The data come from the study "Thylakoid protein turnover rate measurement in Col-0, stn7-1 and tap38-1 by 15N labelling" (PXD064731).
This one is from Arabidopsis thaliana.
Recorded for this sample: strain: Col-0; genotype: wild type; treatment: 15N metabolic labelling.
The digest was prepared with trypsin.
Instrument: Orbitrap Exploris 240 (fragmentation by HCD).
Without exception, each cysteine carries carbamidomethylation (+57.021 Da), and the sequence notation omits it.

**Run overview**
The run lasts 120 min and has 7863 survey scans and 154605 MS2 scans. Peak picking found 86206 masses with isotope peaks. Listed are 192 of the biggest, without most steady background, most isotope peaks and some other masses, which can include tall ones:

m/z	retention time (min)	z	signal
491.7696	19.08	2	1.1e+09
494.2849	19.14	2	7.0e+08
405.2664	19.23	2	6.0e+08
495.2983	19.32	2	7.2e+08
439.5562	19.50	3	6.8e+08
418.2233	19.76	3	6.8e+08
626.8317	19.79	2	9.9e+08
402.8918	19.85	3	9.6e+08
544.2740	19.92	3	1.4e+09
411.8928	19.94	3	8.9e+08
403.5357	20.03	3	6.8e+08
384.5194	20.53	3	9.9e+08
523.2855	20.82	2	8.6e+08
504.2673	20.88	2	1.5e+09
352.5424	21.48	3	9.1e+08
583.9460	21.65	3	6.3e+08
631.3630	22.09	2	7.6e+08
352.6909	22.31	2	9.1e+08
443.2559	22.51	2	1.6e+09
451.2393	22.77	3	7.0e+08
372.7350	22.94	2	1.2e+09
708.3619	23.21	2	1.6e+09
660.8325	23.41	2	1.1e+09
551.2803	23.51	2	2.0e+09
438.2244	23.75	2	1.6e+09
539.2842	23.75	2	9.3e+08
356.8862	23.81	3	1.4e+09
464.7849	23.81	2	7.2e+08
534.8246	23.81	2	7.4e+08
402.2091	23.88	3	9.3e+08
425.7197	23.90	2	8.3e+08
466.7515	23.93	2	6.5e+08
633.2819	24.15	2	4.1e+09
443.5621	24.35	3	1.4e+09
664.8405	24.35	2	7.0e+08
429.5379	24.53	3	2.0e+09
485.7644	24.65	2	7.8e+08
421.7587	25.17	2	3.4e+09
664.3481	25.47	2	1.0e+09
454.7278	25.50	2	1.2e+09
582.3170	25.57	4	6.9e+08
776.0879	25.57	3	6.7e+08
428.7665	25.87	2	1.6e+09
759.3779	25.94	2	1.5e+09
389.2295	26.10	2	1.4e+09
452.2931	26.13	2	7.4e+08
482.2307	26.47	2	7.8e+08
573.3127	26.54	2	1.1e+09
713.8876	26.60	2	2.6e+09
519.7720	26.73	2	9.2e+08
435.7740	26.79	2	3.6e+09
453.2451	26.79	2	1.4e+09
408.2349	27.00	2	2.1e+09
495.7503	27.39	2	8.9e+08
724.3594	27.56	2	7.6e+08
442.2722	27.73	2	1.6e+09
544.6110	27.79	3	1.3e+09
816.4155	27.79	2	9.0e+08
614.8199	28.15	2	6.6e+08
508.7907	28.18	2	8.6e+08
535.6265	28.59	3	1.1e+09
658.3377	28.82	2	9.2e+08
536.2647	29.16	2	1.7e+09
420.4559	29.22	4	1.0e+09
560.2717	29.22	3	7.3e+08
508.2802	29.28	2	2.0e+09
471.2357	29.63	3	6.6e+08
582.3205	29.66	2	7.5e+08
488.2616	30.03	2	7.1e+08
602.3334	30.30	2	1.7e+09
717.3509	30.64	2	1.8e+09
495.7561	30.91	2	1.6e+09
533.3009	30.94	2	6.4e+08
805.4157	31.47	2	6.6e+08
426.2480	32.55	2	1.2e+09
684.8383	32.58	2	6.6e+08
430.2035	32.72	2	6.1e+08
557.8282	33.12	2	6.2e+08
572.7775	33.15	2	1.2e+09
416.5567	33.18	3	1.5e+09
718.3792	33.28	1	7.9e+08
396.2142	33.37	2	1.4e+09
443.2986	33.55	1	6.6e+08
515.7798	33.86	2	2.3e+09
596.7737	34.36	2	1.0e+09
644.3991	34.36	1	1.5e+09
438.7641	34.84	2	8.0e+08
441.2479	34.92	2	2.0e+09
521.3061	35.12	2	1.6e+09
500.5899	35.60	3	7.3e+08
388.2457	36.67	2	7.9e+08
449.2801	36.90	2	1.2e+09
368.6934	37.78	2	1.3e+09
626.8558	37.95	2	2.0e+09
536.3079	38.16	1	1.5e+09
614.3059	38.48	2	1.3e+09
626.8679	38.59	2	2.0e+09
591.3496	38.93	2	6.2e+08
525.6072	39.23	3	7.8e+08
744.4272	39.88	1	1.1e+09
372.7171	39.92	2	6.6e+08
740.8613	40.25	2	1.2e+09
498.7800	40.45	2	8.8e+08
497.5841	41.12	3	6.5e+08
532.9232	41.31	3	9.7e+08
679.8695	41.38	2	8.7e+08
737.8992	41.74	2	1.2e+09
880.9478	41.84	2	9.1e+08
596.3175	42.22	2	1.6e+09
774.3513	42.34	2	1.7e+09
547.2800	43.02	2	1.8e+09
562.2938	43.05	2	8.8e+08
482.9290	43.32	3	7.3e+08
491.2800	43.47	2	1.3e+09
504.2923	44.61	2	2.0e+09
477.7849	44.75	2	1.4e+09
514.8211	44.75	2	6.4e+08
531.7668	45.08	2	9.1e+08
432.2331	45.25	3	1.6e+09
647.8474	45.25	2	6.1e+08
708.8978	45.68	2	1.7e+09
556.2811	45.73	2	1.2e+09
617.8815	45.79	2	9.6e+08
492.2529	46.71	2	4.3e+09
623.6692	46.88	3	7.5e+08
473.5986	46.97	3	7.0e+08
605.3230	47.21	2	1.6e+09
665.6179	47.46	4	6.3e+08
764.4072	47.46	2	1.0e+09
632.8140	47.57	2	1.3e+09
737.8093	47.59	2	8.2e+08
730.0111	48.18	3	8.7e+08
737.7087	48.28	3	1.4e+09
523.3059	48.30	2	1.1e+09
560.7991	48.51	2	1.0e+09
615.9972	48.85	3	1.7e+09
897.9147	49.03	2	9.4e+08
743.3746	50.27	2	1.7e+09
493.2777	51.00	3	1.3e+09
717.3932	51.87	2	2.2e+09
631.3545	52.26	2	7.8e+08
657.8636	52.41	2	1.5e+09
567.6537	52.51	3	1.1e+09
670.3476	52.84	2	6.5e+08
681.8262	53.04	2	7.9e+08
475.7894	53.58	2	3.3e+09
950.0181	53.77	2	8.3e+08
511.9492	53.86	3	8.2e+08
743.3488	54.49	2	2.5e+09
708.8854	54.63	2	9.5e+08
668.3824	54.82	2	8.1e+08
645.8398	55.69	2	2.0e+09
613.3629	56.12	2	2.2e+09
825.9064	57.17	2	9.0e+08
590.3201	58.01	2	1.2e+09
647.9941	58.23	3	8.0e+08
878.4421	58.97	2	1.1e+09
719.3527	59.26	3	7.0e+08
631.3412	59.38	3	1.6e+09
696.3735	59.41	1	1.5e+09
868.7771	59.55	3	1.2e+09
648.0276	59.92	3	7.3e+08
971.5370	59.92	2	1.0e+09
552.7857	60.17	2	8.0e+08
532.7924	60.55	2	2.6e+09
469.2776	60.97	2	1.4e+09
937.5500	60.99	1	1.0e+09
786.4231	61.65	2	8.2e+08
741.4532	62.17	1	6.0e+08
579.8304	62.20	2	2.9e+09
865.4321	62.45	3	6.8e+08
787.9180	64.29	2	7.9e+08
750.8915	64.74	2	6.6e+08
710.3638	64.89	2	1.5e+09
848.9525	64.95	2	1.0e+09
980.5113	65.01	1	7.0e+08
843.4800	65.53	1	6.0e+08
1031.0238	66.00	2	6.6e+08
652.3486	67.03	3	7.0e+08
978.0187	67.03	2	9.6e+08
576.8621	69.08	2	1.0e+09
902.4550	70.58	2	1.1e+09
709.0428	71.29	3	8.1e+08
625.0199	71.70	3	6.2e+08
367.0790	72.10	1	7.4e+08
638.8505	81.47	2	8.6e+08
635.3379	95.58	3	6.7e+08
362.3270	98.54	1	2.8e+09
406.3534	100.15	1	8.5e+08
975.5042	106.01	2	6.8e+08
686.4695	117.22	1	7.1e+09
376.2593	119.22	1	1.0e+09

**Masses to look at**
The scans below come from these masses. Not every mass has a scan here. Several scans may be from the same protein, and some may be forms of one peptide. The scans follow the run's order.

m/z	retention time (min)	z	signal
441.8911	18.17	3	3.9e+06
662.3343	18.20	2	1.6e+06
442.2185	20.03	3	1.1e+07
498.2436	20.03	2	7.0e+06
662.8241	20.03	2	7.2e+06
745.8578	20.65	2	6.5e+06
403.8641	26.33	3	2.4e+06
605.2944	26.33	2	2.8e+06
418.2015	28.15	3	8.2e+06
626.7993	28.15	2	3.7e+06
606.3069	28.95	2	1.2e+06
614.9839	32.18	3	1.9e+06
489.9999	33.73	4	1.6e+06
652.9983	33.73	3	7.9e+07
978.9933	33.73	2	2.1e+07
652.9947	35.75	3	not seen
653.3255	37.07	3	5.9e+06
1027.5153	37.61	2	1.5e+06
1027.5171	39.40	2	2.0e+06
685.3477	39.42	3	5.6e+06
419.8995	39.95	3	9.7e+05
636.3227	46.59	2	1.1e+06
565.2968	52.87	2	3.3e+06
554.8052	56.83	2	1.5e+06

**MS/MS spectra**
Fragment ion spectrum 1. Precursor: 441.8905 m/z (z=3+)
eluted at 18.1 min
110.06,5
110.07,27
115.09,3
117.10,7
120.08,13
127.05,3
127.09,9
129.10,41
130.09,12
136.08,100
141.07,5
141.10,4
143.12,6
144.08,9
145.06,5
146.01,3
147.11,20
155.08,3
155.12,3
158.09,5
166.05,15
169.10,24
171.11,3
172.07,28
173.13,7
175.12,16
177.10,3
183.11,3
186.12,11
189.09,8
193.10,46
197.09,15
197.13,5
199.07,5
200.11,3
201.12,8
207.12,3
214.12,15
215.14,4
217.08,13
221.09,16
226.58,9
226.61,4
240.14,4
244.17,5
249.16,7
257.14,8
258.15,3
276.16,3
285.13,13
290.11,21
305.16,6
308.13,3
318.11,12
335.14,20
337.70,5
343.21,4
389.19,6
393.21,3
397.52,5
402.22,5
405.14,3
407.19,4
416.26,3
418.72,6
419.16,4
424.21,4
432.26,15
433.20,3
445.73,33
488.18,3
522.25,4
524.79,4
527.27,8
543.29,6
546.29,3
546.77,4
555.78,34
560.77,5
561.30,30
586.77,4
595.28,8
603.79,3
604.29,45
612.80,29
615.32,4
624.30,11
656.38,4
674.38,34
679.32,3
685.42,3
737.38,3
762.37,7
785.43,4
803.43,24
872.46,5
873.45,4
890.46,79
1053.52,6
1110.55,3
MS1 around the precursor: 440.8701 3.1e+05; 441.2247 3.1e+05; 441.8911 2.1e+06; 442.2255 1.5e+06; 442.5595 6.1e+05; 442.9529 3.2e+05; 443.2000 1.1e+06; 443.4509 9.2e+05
Top candidate: VNGYSEIEREK (near certain)
Labelled peaks:
mz,ion
147.11,y1
432.26,y3
561.30,y4
674.38,y5
337.70,y5++
803.43,y6
402.22,y6++
890.46,y7
445.73,y7++
1053.52,y8
527.27,y8++
1110.55,y9
555.78,y9++
612.80,y10++
214.12,b2
129.10,y1-H2O
130.09,y1-NH3
258.15,y2-H2O
543.29,y4-H2O
656.38,y5-H2O
393.21,y6-H2O++
872.46,y7-H2O
546.77,y9-H2O++
603.79,y10-H2O++
604.29,y10-NH3++
197.09,b2-NH3
186.12,a2
144.08,internal NG-CO
172.07,internal NG
189.09,internal SE-CO
193.10,internal GY-CO
199.07,internal SE-H2O
217.08,internal SE
221.09,internal GY
290.11,internal GYS-H2O
308.13,internal GYS
335.14,internal NGY
136.08,Y immonium

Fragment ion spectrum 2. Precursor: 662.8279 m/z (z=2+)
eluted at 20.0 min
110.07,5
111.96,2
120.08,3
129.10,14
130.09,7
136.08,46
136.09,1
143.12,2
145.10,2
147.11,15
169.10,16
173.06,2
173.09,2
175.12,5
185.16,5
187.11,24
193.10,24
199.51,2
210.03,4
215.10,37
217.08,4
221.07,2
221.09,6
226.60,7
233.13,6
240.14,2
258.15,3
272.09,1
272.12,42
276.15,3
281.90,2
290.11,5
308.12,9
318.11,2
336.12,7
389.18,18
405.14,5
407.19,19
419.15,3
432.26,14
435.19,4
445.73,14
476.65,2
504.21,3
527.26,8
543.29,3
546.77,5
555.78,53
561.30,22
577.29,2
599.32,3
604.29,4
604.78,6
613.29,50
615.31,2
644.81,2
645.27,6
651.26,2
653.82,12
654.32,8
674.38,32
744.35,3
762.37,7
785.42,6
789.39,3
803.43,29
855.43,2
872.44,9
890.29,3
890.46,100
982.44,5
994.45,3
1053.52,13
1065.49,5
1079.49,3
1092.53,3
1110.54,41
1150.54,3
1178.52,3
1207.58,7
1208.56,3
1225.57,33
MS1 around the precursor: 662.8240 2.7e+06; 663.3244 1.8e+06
Relative to scan 1, this peptide measures about 0.99 Da heavier. The peaks in common include that scan's y5, y6, y7, y7++, y8, y8++, y9 and y9++. Moved by the same mass, divided by the ion's charge: scan 1's y10++ to 613.29.
Top candidate: VN[+0.9840]GYSEIEREK (near certain)
Labelled peaks:
mz,ion
147.11,y1
276.15,y2
432.26,y3
561.30,y4
674.38,y5
803.43,y6
890.46,y7
445.73,y7++
1053.52,y8
527.26,y8++
1110.54,y9
555.78,y9++
1225.57,y10
613.29,y10++
215.10,b2
272.12,b3
435.19,b4
651.26,b6
129.10,y1-H2O
130.09,y1-NH3
258.15,y2-H2O
543.29,y4-H2O
785.42,y6-H2O
1092.53,y9-H2O
546.77,y9-H2O++
604.29,y10-H2O++
504.21,b5-H2O
187.11,a2
407.19,a4
653.82,p-H2O++
654.32,p-NH3++
173.06,internal N[+0.9840]G
193.10,internal GY-CO
217.08,internal SE
221.09,internal GY
290.11,internal GYS-H2O
308.12,internal GYS
336.12,internal N[+0.9840]GY
136.08,Y immonium
604.78,y10-H2O++ isotope

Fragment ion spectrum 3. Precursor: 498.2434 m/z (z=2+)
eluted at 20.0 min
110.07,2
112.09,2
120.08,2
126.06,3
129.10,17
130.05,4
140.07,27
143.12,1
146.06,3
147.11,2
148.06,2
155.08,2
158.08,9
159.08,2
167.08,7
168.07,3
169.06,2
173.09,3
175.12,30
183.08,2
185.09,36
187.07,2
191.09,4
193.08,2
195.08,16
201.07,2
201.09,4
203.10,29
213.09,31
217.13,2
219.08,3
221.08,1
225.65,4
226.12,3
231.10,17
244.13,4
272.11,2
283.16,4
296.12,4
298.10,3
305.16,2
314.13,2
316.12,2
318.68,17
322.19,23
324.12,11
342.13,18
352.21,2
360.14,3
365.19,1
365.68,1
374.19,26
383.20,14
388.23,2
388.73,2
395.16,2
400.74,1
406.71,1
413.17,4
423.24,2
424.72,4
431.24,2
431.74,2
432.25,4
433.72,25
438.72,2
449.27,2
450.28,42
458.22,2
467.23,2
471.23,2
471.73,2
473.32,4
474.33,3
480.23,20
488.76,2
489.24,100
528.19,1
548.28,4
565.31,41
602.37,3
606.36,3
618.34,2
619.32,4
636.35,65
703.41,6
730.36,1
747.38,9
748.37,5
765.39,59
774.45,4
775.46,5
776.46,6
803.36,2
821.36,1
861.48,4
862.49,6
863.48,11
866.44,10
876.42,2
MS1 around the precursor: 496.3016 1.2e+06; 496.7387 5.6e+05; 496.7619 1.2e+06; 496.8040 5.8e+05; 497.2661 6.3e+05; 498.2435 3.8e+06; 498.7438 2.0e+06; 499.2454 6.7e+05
Top candidate: ETEADKFR (near certain)
Labelled peaks:
mz,ion
175.12,y1
322.19,y2
450.28,y3
565.31,y4
283.16,y4++
636.35,y5
318.68,y5++
765.39,y6
383.20,y6++
866.44,y7
433.72,y7++
231.10,b2
360.14,b3
821.36,b7
305.16,y2-NH3
548.28,y4-NH3
618.34,y5-H2O
619.32,y5-NH3
747.38,y6-H2O
374.19,y6-H2O++
424.72,y7-H2O++
213.09,b2-H2O
342.13,b3-H2O
413.17,b4-H2O
528.19,b5-H2O
803.36,b7-H2O
203.10,a2
489.24,p-H2O++
159.08,internal AD-CO
173.09,internal EA-CO
183.08,internal EA-H2O
187.07,internal AD
201.09,internal EA
244.13,internal DK
298.10,internal EAD-H2O
316.12,internal EAD
112.09,R-NH3 immonium
120.08,F immonium

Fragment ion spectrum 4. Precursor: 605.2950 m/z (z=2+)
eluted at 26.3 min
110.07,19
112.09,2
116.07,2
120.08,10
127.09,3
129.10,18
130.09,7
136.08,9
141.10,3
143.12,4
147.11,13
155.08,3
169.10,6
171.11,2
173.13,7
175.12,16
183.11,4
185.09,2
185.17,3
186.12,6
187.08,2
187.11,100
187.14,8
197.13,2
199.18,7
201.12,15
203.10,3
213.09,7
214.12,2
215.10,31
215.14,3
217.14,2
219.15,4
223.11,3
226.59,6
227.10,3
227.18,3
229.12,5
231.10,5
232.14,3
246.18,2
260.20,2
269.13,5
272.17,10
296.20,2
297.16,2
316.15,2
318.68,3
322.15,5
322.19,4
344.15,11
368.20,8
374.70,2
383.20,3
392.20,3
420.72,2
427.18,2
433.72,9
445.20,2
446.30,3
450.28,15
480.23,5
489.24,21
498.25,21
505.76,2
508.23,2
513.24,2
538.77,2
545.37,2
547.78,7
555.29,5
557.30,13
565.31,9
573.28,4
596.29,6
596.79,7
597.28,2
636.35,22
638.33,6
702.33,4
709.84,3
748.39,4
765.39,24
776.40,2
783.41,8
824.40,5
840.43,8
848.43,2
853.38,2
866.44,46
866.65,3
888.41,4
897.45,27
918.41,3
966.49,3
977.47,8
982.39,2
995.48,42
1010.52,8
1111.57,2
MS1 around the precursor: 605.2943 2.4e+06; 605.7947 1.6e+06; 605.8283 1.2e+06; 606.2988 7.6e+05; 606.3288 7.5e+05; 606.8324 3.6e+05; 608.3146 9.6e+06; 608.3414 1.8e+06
Relative to scan 3, the neutral mass is about 214.10 Da heavier. The peaks in common include scan 3's y3, y4, y5, y5++, y6, y6++, y7 and y7++. Shifted by that mass: that scan's b2 to 445.20 (b4 here).
Top candidate: N[+0.9840]VETEADKFR (near certain)
Labelled peaks:
mz,ion
175.12,y1
322.19,y2
450.28,y3
565.31,y4
636.35,y5
318.68,y5++
765.39,y6
383.20,y6++
866.44,y7
433.72,y7++
995.48,y8
498.25,y8++
547.78,y9++
215.10,b2
344.15,b3
445.20,b4
848.43,y7-H2O
977.47,y8-H2O
489.24,y8-H2O++
538.77,y9-H2O++
427.18,b4-H2O
187.11,a2
316.15,a3
596.29,p-H2O++
201.12,internal VE-CO
203.10,internal ET-CO
213.09,internal ET-H2O
229.12,internal VE
231.10,internal ET
112.09,R-NH3 immonium
120.08,F immonium
596.79,p-H2O++ isotope

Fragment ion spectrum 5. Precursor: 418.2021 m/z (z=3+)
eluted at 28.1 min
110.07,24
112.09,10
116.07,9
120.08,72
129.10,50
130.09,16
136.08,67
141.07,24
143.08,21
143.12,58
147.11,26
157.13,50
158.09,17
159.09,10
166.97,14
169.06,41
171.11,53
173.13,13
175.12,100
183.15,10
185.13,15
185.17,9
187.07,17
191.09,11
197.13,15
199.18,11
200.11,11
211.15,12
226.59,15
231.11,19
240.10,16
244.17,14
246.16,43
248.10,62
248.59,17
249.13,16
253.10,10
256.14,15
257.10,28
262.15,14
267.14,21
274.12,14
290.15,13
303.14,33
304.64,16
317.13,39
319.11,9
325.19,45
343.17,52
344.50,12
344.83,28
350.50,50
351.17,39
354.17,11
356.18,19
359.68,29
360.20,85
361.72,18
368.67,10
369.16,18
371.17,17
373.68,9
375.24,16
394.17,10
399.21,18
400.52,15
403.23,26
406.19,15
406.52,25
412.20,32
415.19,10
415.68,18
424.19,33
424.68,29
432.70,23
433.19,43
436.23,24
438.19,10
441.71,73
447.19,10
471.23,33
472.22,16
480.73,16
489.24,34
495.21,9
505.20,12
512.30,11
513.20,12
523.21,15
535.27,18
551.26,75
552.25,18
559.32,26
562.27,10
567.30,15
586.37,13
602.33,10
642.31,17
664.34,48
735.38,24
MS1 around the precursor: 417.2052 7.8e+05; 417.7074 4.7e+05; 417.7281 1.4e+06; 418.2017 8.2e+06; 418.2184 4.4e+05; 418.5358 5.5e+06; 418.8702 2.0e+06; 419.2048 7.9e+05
Top candidate: EGAIQQLENAR + an aluminium ion in place of three protons (+23.958 Da) (site open) (very likely)
Labelled peaks:
mz,ion
175.12,y1
246.16,y2
360.20,y3
513.20,y4
257.10,y4++
441.71,y7++
356.18,y9+++
562.27,y10++
187.07,b2
158.09,y1-NH3
343.17,y3-NH3
248.10,y4-H2O++
248.59,y4-NH3++
304.64,y5-H2O++
368.67,y6-H2O++
369.16,y6-NH3++
432.70,y7-H2O++
433.19,y7-NH3++
489.24,y8-H2O++
169.06,b2-H2O
240.10,b3-H2O
412.20,p-H2O+++
523.21,internal QQLE[+23.9581]
112.09,R-NH3 immonium

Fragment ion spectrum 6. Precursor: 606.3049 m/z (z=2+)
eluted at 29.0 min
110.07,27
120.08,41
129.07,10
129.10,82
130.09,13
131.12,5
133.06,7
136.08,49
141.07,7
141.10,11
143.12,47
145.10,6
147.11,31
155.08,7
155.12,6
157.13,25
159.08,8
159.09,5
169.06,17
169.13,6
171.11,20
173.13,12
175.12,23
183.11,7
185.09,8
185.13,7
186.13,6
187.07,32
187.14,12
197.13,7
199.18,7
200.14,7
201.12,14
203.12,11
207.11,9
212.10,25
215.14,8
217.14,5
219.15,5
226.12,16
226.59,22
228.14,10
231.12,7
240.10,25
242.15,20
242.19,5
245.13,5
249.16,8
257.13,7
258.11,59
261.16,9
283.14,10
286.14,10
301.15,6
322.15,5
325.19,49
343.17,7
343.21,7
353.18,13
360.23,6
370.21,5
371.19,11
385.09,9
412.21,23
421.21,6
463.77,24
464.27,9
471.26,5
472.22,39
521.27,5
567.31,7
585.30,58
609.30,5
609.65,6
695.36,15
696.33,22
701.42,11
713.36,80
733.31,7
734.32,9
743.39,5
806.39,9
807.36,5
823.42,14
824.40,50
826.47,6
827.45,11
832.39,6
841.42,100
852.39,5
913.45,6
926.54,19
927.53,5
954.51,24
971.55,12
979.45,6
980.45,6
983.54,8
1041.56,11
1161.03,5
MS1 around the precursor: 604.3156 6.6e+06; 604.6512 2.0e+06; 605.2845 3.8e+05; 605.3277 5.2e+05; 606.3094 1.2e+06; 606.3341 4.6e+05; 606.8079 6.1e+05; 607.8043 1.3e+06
Against scan 5, the neutral mass is about 40.99 Da lighter. The peaks in common include that scan's b2 and y1. Moved by the same mass, divided by the ion's charge: that scan's y4 to 472.22, y7++ to 421.21.
Top candidate: EGAIQQLEN[-17.0265]AR (likely)
Labelled peaks:
mz,ion
175.12,y1
343.17,y3
472.22,y4
585.30,y5
713.36,y6
841.42,y7
421.21,y7++
954.51,y8
187.07,b2
258.11,b3
371.19,b4
696.33,y6-NH3
823.42,y7-H2O
824.40,y7-NH3
412.21,y7-H2O++
169.06,b2-H2O
240.10,b3-H2O
353.18,b4-H2O
609.30,b6-H2O
159.08,a2
242.15,internal GAI
370.21,internal IQQ

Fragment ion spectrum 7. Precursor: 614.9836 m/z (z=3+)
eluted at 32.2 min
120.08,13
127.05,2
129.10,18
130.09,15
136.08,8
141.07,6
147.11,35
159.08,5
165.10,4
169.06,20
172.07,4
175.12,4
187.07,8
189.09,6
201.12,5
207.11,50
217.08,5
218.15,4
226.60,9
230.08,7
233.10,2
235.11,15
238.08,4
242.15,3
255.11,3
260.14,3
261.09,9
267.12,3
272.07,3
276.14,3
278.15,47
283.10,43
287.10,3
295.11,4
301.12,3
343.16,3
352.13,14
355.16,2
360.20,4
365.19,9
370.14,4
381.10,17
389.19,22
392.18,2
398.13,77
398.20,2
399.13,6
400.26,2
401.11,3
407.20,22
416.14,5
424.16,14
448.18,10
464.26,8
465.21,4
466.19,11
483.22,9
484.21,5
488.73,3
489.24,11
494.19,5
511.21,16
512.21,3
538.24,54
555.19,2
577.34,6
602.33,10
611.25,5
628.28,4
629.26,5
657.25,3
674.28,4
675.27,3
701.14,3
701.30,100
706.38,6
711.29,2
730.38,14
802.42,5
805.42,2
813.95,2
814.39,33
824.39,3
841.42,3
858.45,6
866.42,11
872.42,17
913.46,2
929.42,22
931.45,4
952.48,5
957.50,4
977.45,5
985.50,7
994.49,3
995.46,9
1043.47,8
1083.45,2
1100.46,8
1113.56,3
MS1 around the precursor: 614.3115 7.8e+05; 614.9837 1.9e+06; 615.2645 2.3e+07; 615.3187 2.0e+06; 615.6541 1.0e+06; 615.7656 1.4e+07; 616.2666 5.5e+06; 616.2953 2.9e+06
Top candidate: SEELREGAIQQLENAR (very likely)
Labelled peaks:
mz,ion
175.12,y1
360.20,y3
489.24,y4
602.33,y5
730.38,y6
858.45,y7
217.08,b2
872.42,b8
985.50,b9
1113.56,b10
841.42,y7-NH3
805.42,y14-NH3++
392.18,b7-H2O++
189.09,a2
957.50,a9

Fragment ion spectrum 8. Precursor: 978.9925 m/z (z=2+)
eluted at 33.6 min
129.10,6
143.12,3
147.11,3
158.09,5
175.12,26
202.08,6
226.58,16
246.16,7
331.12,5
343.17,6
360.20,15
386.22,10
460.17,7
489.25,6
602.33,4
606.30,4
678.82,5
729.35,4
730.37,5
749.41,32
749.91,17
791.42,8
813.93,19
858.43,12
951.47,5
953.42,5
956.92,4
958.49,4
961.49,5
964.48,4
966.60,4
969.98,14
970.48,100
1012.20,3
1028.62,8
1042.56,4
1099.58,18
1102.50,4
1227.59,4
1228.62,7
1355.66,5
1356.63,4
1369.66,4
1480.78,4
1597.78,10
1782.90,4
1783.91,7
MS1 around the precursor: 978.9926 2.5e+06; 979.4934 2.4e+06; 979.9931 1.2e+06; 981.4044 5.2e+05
Compared with scan 7, this peptide measures about 114.04 Da heavier. Shared peaks include scan 7's y1, y3, y4, y5, y6 and y7. Moved by the same mass: that scan's b2 to 331.12 (b3 here), b10 to 1227.59 (b11 here).
Top candidate: NSEELREGAIQQLENAR (near certain)
Labelled peaks:
mz,ion
175.12,y1
246.16,y2
360.20,y3
489.25,y4
602.33,y5
730.37,y6
858.43,y7
1042.56,y9
1099.58,y10
1228.62,y11
749.41,y13++
813.93,y14++
202.08,b2
331.12,b3
460.17,b4
729.35,b6
1227.59,b11
1355.66,b12
1597.78,b14
158.09,y1-NH3
343.17,y3-NH3
606.30,y11-NH3++
1480.78,y13-NH3
969.98,p-H2O++
970.48,p-NH3++

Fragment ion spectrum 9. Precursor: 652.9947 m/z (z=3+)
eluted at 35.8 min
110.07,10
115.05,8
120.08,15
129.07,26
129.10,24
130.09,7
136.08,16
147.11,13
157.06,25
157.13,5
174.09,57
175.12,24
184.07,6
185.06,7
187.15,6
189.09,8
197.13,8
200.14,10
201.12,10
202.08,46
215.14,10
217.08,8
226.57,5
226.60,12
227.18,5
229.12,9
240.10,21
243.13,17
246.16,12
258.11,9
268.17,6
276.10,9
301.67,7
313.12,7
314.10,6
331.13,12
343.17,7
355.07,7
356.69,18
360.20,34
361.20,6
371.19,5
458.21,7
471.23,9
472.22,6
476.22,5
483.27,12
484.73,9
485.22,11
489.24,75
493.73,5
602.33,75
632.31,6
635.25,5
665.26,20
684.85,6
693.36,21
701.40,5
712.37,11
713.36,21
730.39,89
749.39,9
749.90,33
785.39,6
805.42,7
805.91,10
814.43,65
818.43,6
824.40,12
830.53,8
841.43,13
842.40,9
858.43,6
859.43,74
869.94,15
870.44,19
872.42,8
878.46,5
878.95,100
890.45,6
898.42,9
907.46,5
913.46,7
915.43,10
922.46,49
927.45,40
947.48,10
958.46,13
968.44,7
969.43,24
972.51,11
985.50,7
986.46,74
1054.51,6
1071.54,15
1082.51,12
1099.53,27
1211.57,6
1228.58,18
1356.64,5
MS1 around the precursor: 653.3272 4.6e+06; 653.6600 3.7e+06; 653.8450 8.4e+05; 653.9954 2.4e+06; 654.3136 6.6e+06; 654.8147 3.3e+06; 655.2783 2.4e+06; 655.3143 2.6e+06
The same neutral mass as scan 8, in a different charge state, but 2 min later. Shared peaks include that scan's b2, b3, y1, y2, y3, y4, y5 and y6.
Top candidate: NSEELREGAIQQLENAR (near certain)
Labelled peaks:
mz,ion
175.12,y1
246.16,y2
360.20,y3
489.24,y4
602.33,y5
301.67,y5++
730.39,y6
878.46,y15++
202.08,b2
331.13,b3
915.43,b8
458.21,b8++
986.46,b9
493.73,b9++
1099.53,b10
343.17,y3-NH3
471.23,y4-H2O
472.22,y4-NH3
712.37,y6-H2O
713.36,y6-NH3
356.69,y6-H2O++
841.43,y7-NH3
805.42,y14-NH3++
869.94,y15-NH3++
913.46,y16-NH3++
184.07,b2-H2O
185.06,b2-NH3
313.12,b3-H2O
314.10,b3-NH3
968.44,b9-H2O
969.43,b9-NH3
484.73,b9-H2O++
485.22,b9-NH3++
1082.51,b10-NH3
174.09,a2
958.46,a9
1071.54,a10
129.07,internal GA
189.09,internal SE-CO
215.14,internal EL-CO
217.08,internal SE
240.10,internal EGA-H2O
243.13,internal EL
258.11,internal EGA
371.19,internal QLE
870.44,y15-NH3++ isotope

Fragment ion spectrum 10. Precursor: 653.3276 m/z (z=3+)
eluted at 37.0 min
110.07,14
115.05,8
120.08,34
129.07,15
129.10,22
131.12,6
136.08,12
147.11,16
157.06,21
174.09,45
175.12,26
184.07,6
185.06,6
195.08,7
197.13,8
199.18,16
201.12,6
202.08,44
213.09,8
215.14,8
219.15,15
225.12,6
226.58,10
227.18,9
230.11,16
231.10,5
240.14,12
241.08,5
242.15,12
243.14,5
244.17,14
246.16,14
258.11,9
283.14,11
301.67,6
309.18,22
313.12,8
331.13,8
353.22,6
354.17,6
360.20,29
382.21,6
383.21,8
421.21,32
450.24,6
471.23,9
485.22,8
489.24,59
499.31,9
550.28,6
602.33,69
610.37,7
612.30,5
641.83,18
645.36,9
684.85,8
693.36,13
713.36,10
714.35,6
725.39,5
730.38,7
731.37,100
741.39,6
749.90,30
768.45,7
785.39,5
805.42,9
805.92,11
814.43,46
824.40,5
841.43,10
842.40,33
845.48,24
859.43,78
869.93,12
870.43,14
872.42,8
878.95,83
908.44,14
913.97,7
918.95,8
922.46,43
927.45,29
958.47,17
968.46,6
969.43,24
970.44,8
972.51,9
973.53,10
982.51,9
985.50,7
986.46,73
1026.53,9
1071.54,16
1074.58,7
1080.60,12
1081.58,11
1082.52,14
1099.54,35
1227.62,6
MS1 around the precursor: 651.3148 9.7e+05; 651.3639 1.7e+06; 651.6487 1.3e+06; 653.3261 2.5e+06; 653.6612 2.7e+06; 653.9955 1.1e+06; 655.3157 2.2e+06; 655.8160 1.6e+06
Compared with scan 8, the neutral mass is about 0.99 Da heavier. Recurring here: that scan's b2, b3, y1, y2, y3, y4 and y5. Shifted by that mass, divided by the ion's charge: that scan's y6 to 731.37, y7 to 859.43, y13++ to 749.90, y14++ to 814.43.
Top candidate: NSEELREGAIQQ[+0.9840]LENAR (near certain)
Labelled peaks:
mz,ion
175.12,y1
246.16,y2
360.20,y3
489.24,y4
602.33,y5
301.67,y5++
731.37,y6
859.43,y7
972.51,y8
693.36,y12++
749.90,y13++
814.43,y14++
878.95,y15++
922.46,y16++
202.08,b2
331.13,b3
986.46,b9
1099.54,b10
550.28,b10++
1227.62,b11
471.23,y4-H2O
713.36,y6-H2O
714.35,y6-NH3
841.43,y7-H2O
842.40,y7-NH3
421.21,y7-H2O++
1026.53,y9-NH3
684.85,y12-NH3++
741.39,y13-NH3++
805.42,y14-H2O++
805.92,y14-NH3++
869.93,y15-H2O++
870.43,y15-NH3++
184.07,b2-H2O
185.06,b2-NH3
313.12,b3-H2O
968.46,b9-H2O
969.43,b9-NH3
485.22,b9-NH3++
1082.52,b10-NH3
174.09,a2
958.47,a9
1071.54,a10
129.07,internal GA
215.14,internal EL-CO
225.12,internal EL-H2O
230.11,internal QQ[+0.9840]-CO
242.15,internal IQ
243.14,internal EL
258.11,internal QQ[+0.9840]

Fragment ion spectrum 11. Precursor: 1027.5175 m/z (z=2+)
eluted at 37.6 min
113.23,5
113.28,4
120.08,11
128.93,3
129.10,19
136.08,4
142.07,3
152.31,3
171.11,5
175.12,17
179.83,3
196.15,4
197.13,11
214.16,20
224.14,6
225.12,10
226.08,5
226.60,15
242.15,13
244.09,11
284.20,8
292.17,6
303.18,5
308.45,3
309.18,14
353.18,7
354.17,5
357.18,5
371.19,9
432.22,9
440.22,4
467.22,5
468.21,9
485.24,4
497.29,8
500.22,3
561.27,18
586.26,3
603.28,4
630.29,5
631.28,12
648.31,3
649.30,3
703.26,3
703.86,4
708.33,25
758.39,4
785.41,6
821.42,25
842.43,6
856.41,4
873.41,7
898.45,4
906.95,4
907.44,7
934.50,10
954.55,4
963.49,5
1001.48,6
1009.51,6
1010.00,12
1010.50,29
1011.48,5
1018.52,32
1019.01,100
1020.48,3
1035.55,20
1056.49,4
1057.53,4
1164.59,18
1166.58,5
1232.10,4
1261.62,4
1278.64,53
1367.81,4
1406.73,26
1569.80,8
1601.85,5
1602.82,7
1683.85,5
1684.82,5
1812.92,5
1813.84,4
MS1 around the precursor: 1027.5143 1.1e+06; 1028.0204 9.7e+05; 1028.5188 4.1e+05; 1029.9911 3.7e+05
Top candidate: QLENYKNETILFEQ[+0.9840]QR (very likely); QLENYKNETILFEQQ[+0.9840]R (long shot)
The peaks do not settle the modification site.
Labelled peaks (top candidate):
mz,ion
175.12,y1
303.18,y2
432.22,y3
561.27,y4
708.33,y5
821.42,y6
934.50,y7
1035.55,y8
1164.59,y9
1278.64,y10
1406.73,y11
703.86,y11++
1569.80,y12
785.41,y12++
1683.85,y13
842.43,y13++
906.95,y14++
963.49,y15++
242.15,b2
371.19,b3
485.24,b4
648.31,b5
1261.62,y10-NH3
224.14,b2-H2O
225.12,b2-NH3
353.18,b3-H2O
354.17,b3-NH3
467.22,b4-H2O
468.21,b4-NH3
630.29,b5-H2O
631.28,b5-NH3
758.39,b6-H2O
873.41,b7-NH3
1001.48,b8-H2O
214.16,a2
1018.52,p-H2O++
1019.01,p-NH3++
226.08,internal EN-H2O
244.09,internal EN
292.17,internal YK
357.18,internal LEN
120.08,F immonium
136.08,Y immonium

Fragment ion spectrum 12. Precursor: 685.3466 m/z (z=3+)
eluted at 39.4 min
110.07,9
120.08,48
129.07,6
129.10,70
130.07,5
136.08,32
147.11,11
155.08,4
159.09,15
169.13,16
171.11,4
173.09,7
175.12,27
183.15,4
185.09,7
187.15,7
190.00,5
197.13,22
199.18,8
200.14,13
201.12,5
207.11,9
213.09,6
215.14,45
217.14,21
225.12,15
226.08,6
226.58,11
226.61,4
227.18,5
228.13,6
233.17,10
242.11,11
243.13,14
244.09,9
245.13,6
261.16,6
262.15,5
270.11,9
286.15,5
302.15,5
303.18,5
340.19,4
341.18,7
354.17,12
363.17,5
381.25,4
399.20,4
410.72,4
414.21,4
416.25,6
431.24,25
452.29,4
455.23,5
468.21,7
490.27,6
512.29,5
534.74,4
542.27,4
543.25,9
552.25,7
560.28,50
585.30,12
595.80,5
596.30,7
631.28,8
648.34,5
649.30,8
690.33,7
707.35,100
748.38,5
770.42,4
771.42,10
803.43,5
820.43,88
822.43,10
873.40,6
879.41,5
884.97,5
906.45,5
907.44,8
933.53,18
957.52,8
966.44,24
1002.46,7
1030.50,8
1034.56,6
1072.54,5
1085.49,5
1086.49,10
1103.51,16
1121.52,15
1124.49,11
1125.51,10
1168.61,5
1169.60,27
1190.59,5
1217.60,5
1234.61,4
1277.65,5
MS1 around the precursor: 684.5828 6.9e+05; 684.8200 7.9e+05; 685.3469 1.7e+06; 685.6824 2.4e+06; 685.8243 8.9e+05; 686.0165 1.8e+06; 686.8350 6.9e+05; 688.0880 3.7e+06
Top candidate: Q[+0.9840]LENYKNETILFEQQR (near certain)
Labelled peaks:
mz,ion
175.12,y1
303.18,y2
431.24,y3
560.28,y4
707.35,y5
354.17,y5++
820.43,y6
410.72,y6++
933.53,y7
1034.56,y8
1277.65,y10
906.45,y14++
243.13,b2
1121.52,b9
1234.61,b10
286.15,y2-NH3
414.21,y3-NH3
542.27,y4-H2O
543.25,y4-NH3
690.33,y5-NH3
225.12,b2-H2O
468.21,b4-H2O
631.28,b5-H2O
873.40,b7-H2O
1002.46,b8-H2O
1103.51,b9-H2O
552.25,b9-H2O++
215.14,a2
199.18,internal IL-CO
226.08,internal EN-H2O
227.18,internal IL
233.17,internal LF-CO
244.09,internal EN
261.16,internal LF
120.08,F immonium
136.08,Y immonium

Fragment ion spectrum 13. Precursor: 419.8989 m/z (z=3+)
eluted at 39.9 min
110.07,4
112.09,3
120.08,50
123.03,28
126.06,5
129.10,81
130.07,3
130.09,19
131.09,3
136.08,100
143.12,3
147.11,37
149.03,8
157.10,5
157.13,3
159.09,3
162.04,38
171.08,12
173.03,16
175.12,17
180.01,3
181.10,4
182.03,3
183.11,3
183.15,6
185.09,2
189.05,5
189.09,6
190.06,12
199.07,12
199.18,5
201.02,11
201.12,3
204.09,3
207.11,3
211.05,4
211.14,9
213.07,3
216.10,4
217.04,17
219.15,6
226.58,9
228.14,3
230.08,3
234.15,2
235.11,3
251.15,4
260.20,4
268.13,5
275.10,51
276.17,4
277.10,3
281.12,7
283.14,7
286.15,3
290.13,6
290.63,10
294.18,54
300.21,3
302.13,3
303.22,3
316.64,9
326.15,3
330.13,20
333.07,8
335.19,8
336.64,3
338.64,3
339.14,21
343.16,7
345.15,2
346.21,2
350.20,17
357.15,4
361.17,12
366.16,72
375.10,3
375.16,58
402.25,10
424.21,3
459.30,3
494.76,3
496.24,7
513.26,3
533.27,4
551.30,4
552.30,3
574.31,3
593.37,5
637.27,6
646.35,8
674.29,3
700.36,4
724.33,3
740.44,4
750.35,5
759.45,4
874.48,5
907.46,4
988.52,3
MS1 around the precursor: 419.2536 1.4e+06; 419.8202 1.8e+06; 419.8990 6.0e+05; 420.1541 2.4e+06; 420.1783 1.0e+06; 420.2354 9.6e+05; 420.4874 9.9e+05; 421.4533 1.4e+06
Top candidate: GVLNDLLDN[+0.9840]RK (very likely)
Labelled peaks:
mz,ion
147.11,y1
303.22,y2
533.27,y4
646.35,y5
759.45,y6
874.48,y7
988.52,y8
494.76,y8++
551.30,y9++
157.10,b2
130.09,y1-NH3
129.10,a2
112.09,R-NH3 immonium

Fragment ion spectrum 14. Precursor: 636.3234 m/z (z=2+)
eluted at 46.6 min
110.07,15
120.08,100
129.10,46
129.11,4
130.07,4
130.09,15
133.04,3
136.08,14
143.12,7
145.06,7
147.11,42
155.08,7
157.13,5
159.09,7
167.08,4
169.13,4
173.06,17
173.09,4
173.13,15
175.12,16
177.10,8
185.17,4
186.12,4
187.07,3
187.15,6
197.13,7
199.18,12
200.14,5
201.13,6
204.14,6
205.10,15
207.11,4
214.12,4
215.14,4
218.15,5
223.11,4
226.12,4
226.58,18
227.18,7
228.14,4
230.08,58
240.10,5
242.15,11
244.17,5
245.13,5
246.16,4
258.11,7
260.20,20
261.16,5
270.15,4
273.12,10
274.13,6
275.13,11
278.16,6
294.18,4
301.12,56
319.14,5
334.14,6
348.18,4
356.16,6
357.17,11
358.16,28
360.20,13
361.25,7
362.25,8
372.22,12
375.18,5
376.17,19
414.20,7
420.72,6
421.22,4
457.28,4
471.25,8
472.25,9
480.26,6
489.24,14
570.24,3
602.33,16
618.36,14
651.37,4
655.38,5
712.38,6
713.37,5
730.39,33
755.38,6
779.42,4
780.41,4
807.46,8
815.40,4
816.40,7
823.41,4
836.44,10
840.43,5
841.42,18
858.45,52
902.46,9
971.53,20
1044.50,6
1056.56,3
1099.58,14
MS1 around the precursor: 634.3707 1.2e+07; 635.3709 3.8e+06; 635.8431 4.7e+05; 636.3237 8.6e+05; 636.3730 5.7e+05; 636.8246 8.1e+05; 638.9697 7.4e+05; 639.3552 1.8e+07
Relative to scan 5, this peptide measures about 19.05 Da heavier. The peaks in common include scan 5's y1, y2 and y3.
Top candidate: [+43.0058]-EGAIQQLENAR (very likely)
Labelled peaks:
mz,ion
175.12,y1
246.16,y2
360.20,y3
489.24,y4
602.33,y5
730.39,y6
858.45,y7
971.53,y8
1099.58,y10
173.06,b1
230.08,b2
301.12,b3
414.20,b4
712.38,y6-H2O
840.43,y7-H2O
841.42,y7-NH3
420.72,y7-H2O++
421.22,y7-NH3++
145.06,a1
273.12,a3
242.15,internal GAI
129.11,R immonium

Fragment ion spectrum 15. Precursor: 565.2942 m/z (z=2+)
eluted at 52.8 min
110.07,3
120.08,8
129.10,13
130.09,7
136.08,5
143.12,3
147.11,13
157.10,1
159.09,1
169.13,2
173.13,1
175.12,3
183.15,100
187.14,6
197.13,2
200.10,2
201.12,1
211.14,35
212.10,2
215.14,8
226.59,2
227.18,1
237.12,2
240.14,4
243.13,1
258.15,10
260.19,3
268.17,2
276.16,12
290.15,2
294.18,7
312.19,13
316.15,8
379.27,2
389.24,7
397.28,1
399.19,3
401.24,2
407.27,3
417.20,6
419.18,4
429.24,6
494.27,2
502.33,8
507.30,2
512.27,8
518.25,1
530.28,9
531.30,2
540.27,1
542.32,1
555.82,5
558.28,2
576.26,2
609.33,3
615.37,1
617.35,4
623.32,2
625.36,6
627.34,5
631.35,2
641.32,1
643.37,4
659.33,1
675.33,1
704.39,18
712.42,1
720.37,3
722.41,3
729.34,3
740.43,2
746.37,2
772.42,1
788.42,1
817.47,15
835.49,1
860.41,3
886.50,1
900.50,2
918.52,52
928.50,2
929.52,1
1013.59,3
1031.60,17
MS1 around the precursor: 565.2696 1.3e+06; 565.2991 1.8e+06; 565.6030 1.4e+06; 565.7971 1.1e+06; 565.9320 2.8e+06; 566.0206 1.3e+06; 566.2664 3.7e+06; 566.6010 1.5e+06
Relative to scan 13, the neutral mass is about 128.10 Da lighter. The peaks in common include scan 13's b2. Shifted by that mass: that scan's y2 to 175.12 (y1 here), y6 to 631.35 (y5 here), y7 to 746.37 (y6 here), y8 to 860.41 (y7 here).
Top candidate: GVLNDLLDN[+0.9840]R (likely); SHTWDLIEK selected as M+1 (long shot)
More than one sequence is compatible with the scan.
Labelled peaks (top candidate):
mz,ion
175.12,y1
290.15,y2
631.35,y5
746.37,y6
860.41,y7
157.10,b2
729.34,y6-NH3
129.10,a2

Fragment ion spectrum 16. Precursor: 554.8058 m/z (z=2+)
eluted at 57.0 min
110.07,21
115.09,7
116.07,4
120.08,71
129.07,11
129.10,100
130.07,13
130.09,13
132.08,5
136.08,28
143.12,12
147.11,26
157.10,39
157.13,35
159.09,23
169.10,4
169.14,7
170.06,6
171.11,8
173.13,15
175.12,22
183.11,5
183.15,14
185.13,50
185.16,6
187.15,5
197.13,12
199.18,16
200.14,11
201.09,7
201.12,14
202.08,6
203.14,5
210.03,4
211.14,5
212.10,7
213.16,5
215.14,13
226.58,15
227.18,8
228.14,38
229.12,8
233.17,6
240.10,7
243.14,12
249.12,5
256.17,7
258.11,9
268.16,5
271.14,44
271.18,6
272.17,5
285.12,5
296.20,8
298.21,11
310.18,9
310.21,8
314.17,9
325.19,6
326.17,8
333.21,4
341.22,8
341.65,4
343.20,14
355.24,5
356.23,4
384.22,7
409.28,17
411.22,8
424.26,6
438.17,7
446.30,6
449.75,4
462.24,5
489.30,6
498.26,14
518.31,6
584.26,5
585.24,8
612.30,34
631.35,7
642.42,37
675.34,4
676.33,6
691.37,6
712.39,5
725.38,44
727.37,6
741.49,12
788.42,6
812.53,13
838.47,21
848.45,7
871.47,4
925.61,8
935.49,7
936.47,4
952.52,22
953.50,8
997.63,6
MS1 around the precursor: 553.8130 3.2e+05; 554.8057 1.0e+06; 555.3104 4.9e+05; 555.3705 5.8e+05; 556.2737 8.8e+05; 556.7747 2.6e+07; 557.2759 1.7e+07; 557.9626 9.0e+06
Top candidate: [+43.0058]-LNLINSTYK (very likely)
Labelled peaks:
mz,ion
147.11,y1
310.18,y2
411.22,y3
498.26,y4
612.30,y5
725.38,y6
838.47,y7
952.52,y8
157.10,b1
271.14,b2
384.22,b3
130.09,y1-NH3
935.49,y8-NH3
129.10,a1
356.23,a3
341.22,internal NLI
136.08,Y immonium

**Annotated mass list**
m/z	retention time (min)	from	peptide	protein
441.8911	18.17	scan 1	VNGYSEIEREK	atpF
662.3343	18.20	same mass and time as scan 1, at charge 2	VNGYSEIEREK	atpF
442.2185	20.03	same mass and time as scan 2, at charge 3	VN[+0.9840]GYSEIEREK	atpF
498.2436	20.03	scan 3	ETEADKFR	atpF
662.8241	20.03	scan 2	VN[+0.9840]GYSEIEREK	atpF
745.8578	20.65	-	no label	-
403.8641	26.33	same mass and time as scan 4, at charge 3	N[+0.9840]VETEADKFR	atpF
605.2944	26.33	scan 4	N[+0.9840]VETEADKFR	atpF
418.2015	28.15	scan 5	EGAIQQLENAR + an aluminium ion in place of three protons (+23.958 Da) (site open)	atpF
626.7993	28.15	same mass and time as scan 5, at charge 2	EGAIQQLENAR and an aluminium ion in place of three protons (+23.958 Da), position not fixed by the fragments	atpF
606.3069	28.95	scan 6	EGAIQQLEN[-17.0265]AR (uncertain)	atpF, if the peptide is right
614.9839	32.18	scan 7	SEELREGAIQQLENAR	atpF
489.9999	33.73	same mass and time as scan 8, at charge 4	NSEELREGAIQQLENAR	atpF
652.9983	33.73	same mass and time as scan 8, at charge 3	NSEELREGAIQQLENAR	atpF
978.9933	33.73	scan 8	NSEELREGAIQQLENAR	atpF
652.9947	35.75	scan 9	NSEELREGAIQQLENAR	atpF
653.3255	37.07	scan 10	NSEELREGAIQQ[+0.9840]LENAR	atpF
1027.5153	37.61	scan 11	QLENYKNETILFEQ[+0.9840]QR (site uncertain)	atpF
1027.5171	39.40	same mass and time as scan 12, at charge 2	Q[+0.9840]LENYKNETILFEQQR	atpF
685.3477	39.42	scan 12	Q[+0.9840]LENYKNETILFEQQR	atpF
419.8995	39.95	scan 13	GVLNDLLDN[+0.9840]RK	atpF
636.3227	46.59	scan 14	[+43.0058]-EGAIQQLENAR	atpF
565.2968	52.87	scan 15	GVLNDLLDN[+0.9840]R (uncertain)	atpF, if the peptide is right
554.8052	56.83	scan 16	[+43.0058]-LNLINSTYK	atpF

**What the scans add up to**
- Scans 1, 2, 3, 4, 5, 7, 8, 9, 10, 11, 12, 13, 14 and 16: 9 peptides of ATP synthase subunit b, chloroplastic (atpF, P56759). These scans cover residues 47-57, 66-82, 87-116 and 120-135 of its 184 residues. Scans 6 and 15 may belong here too.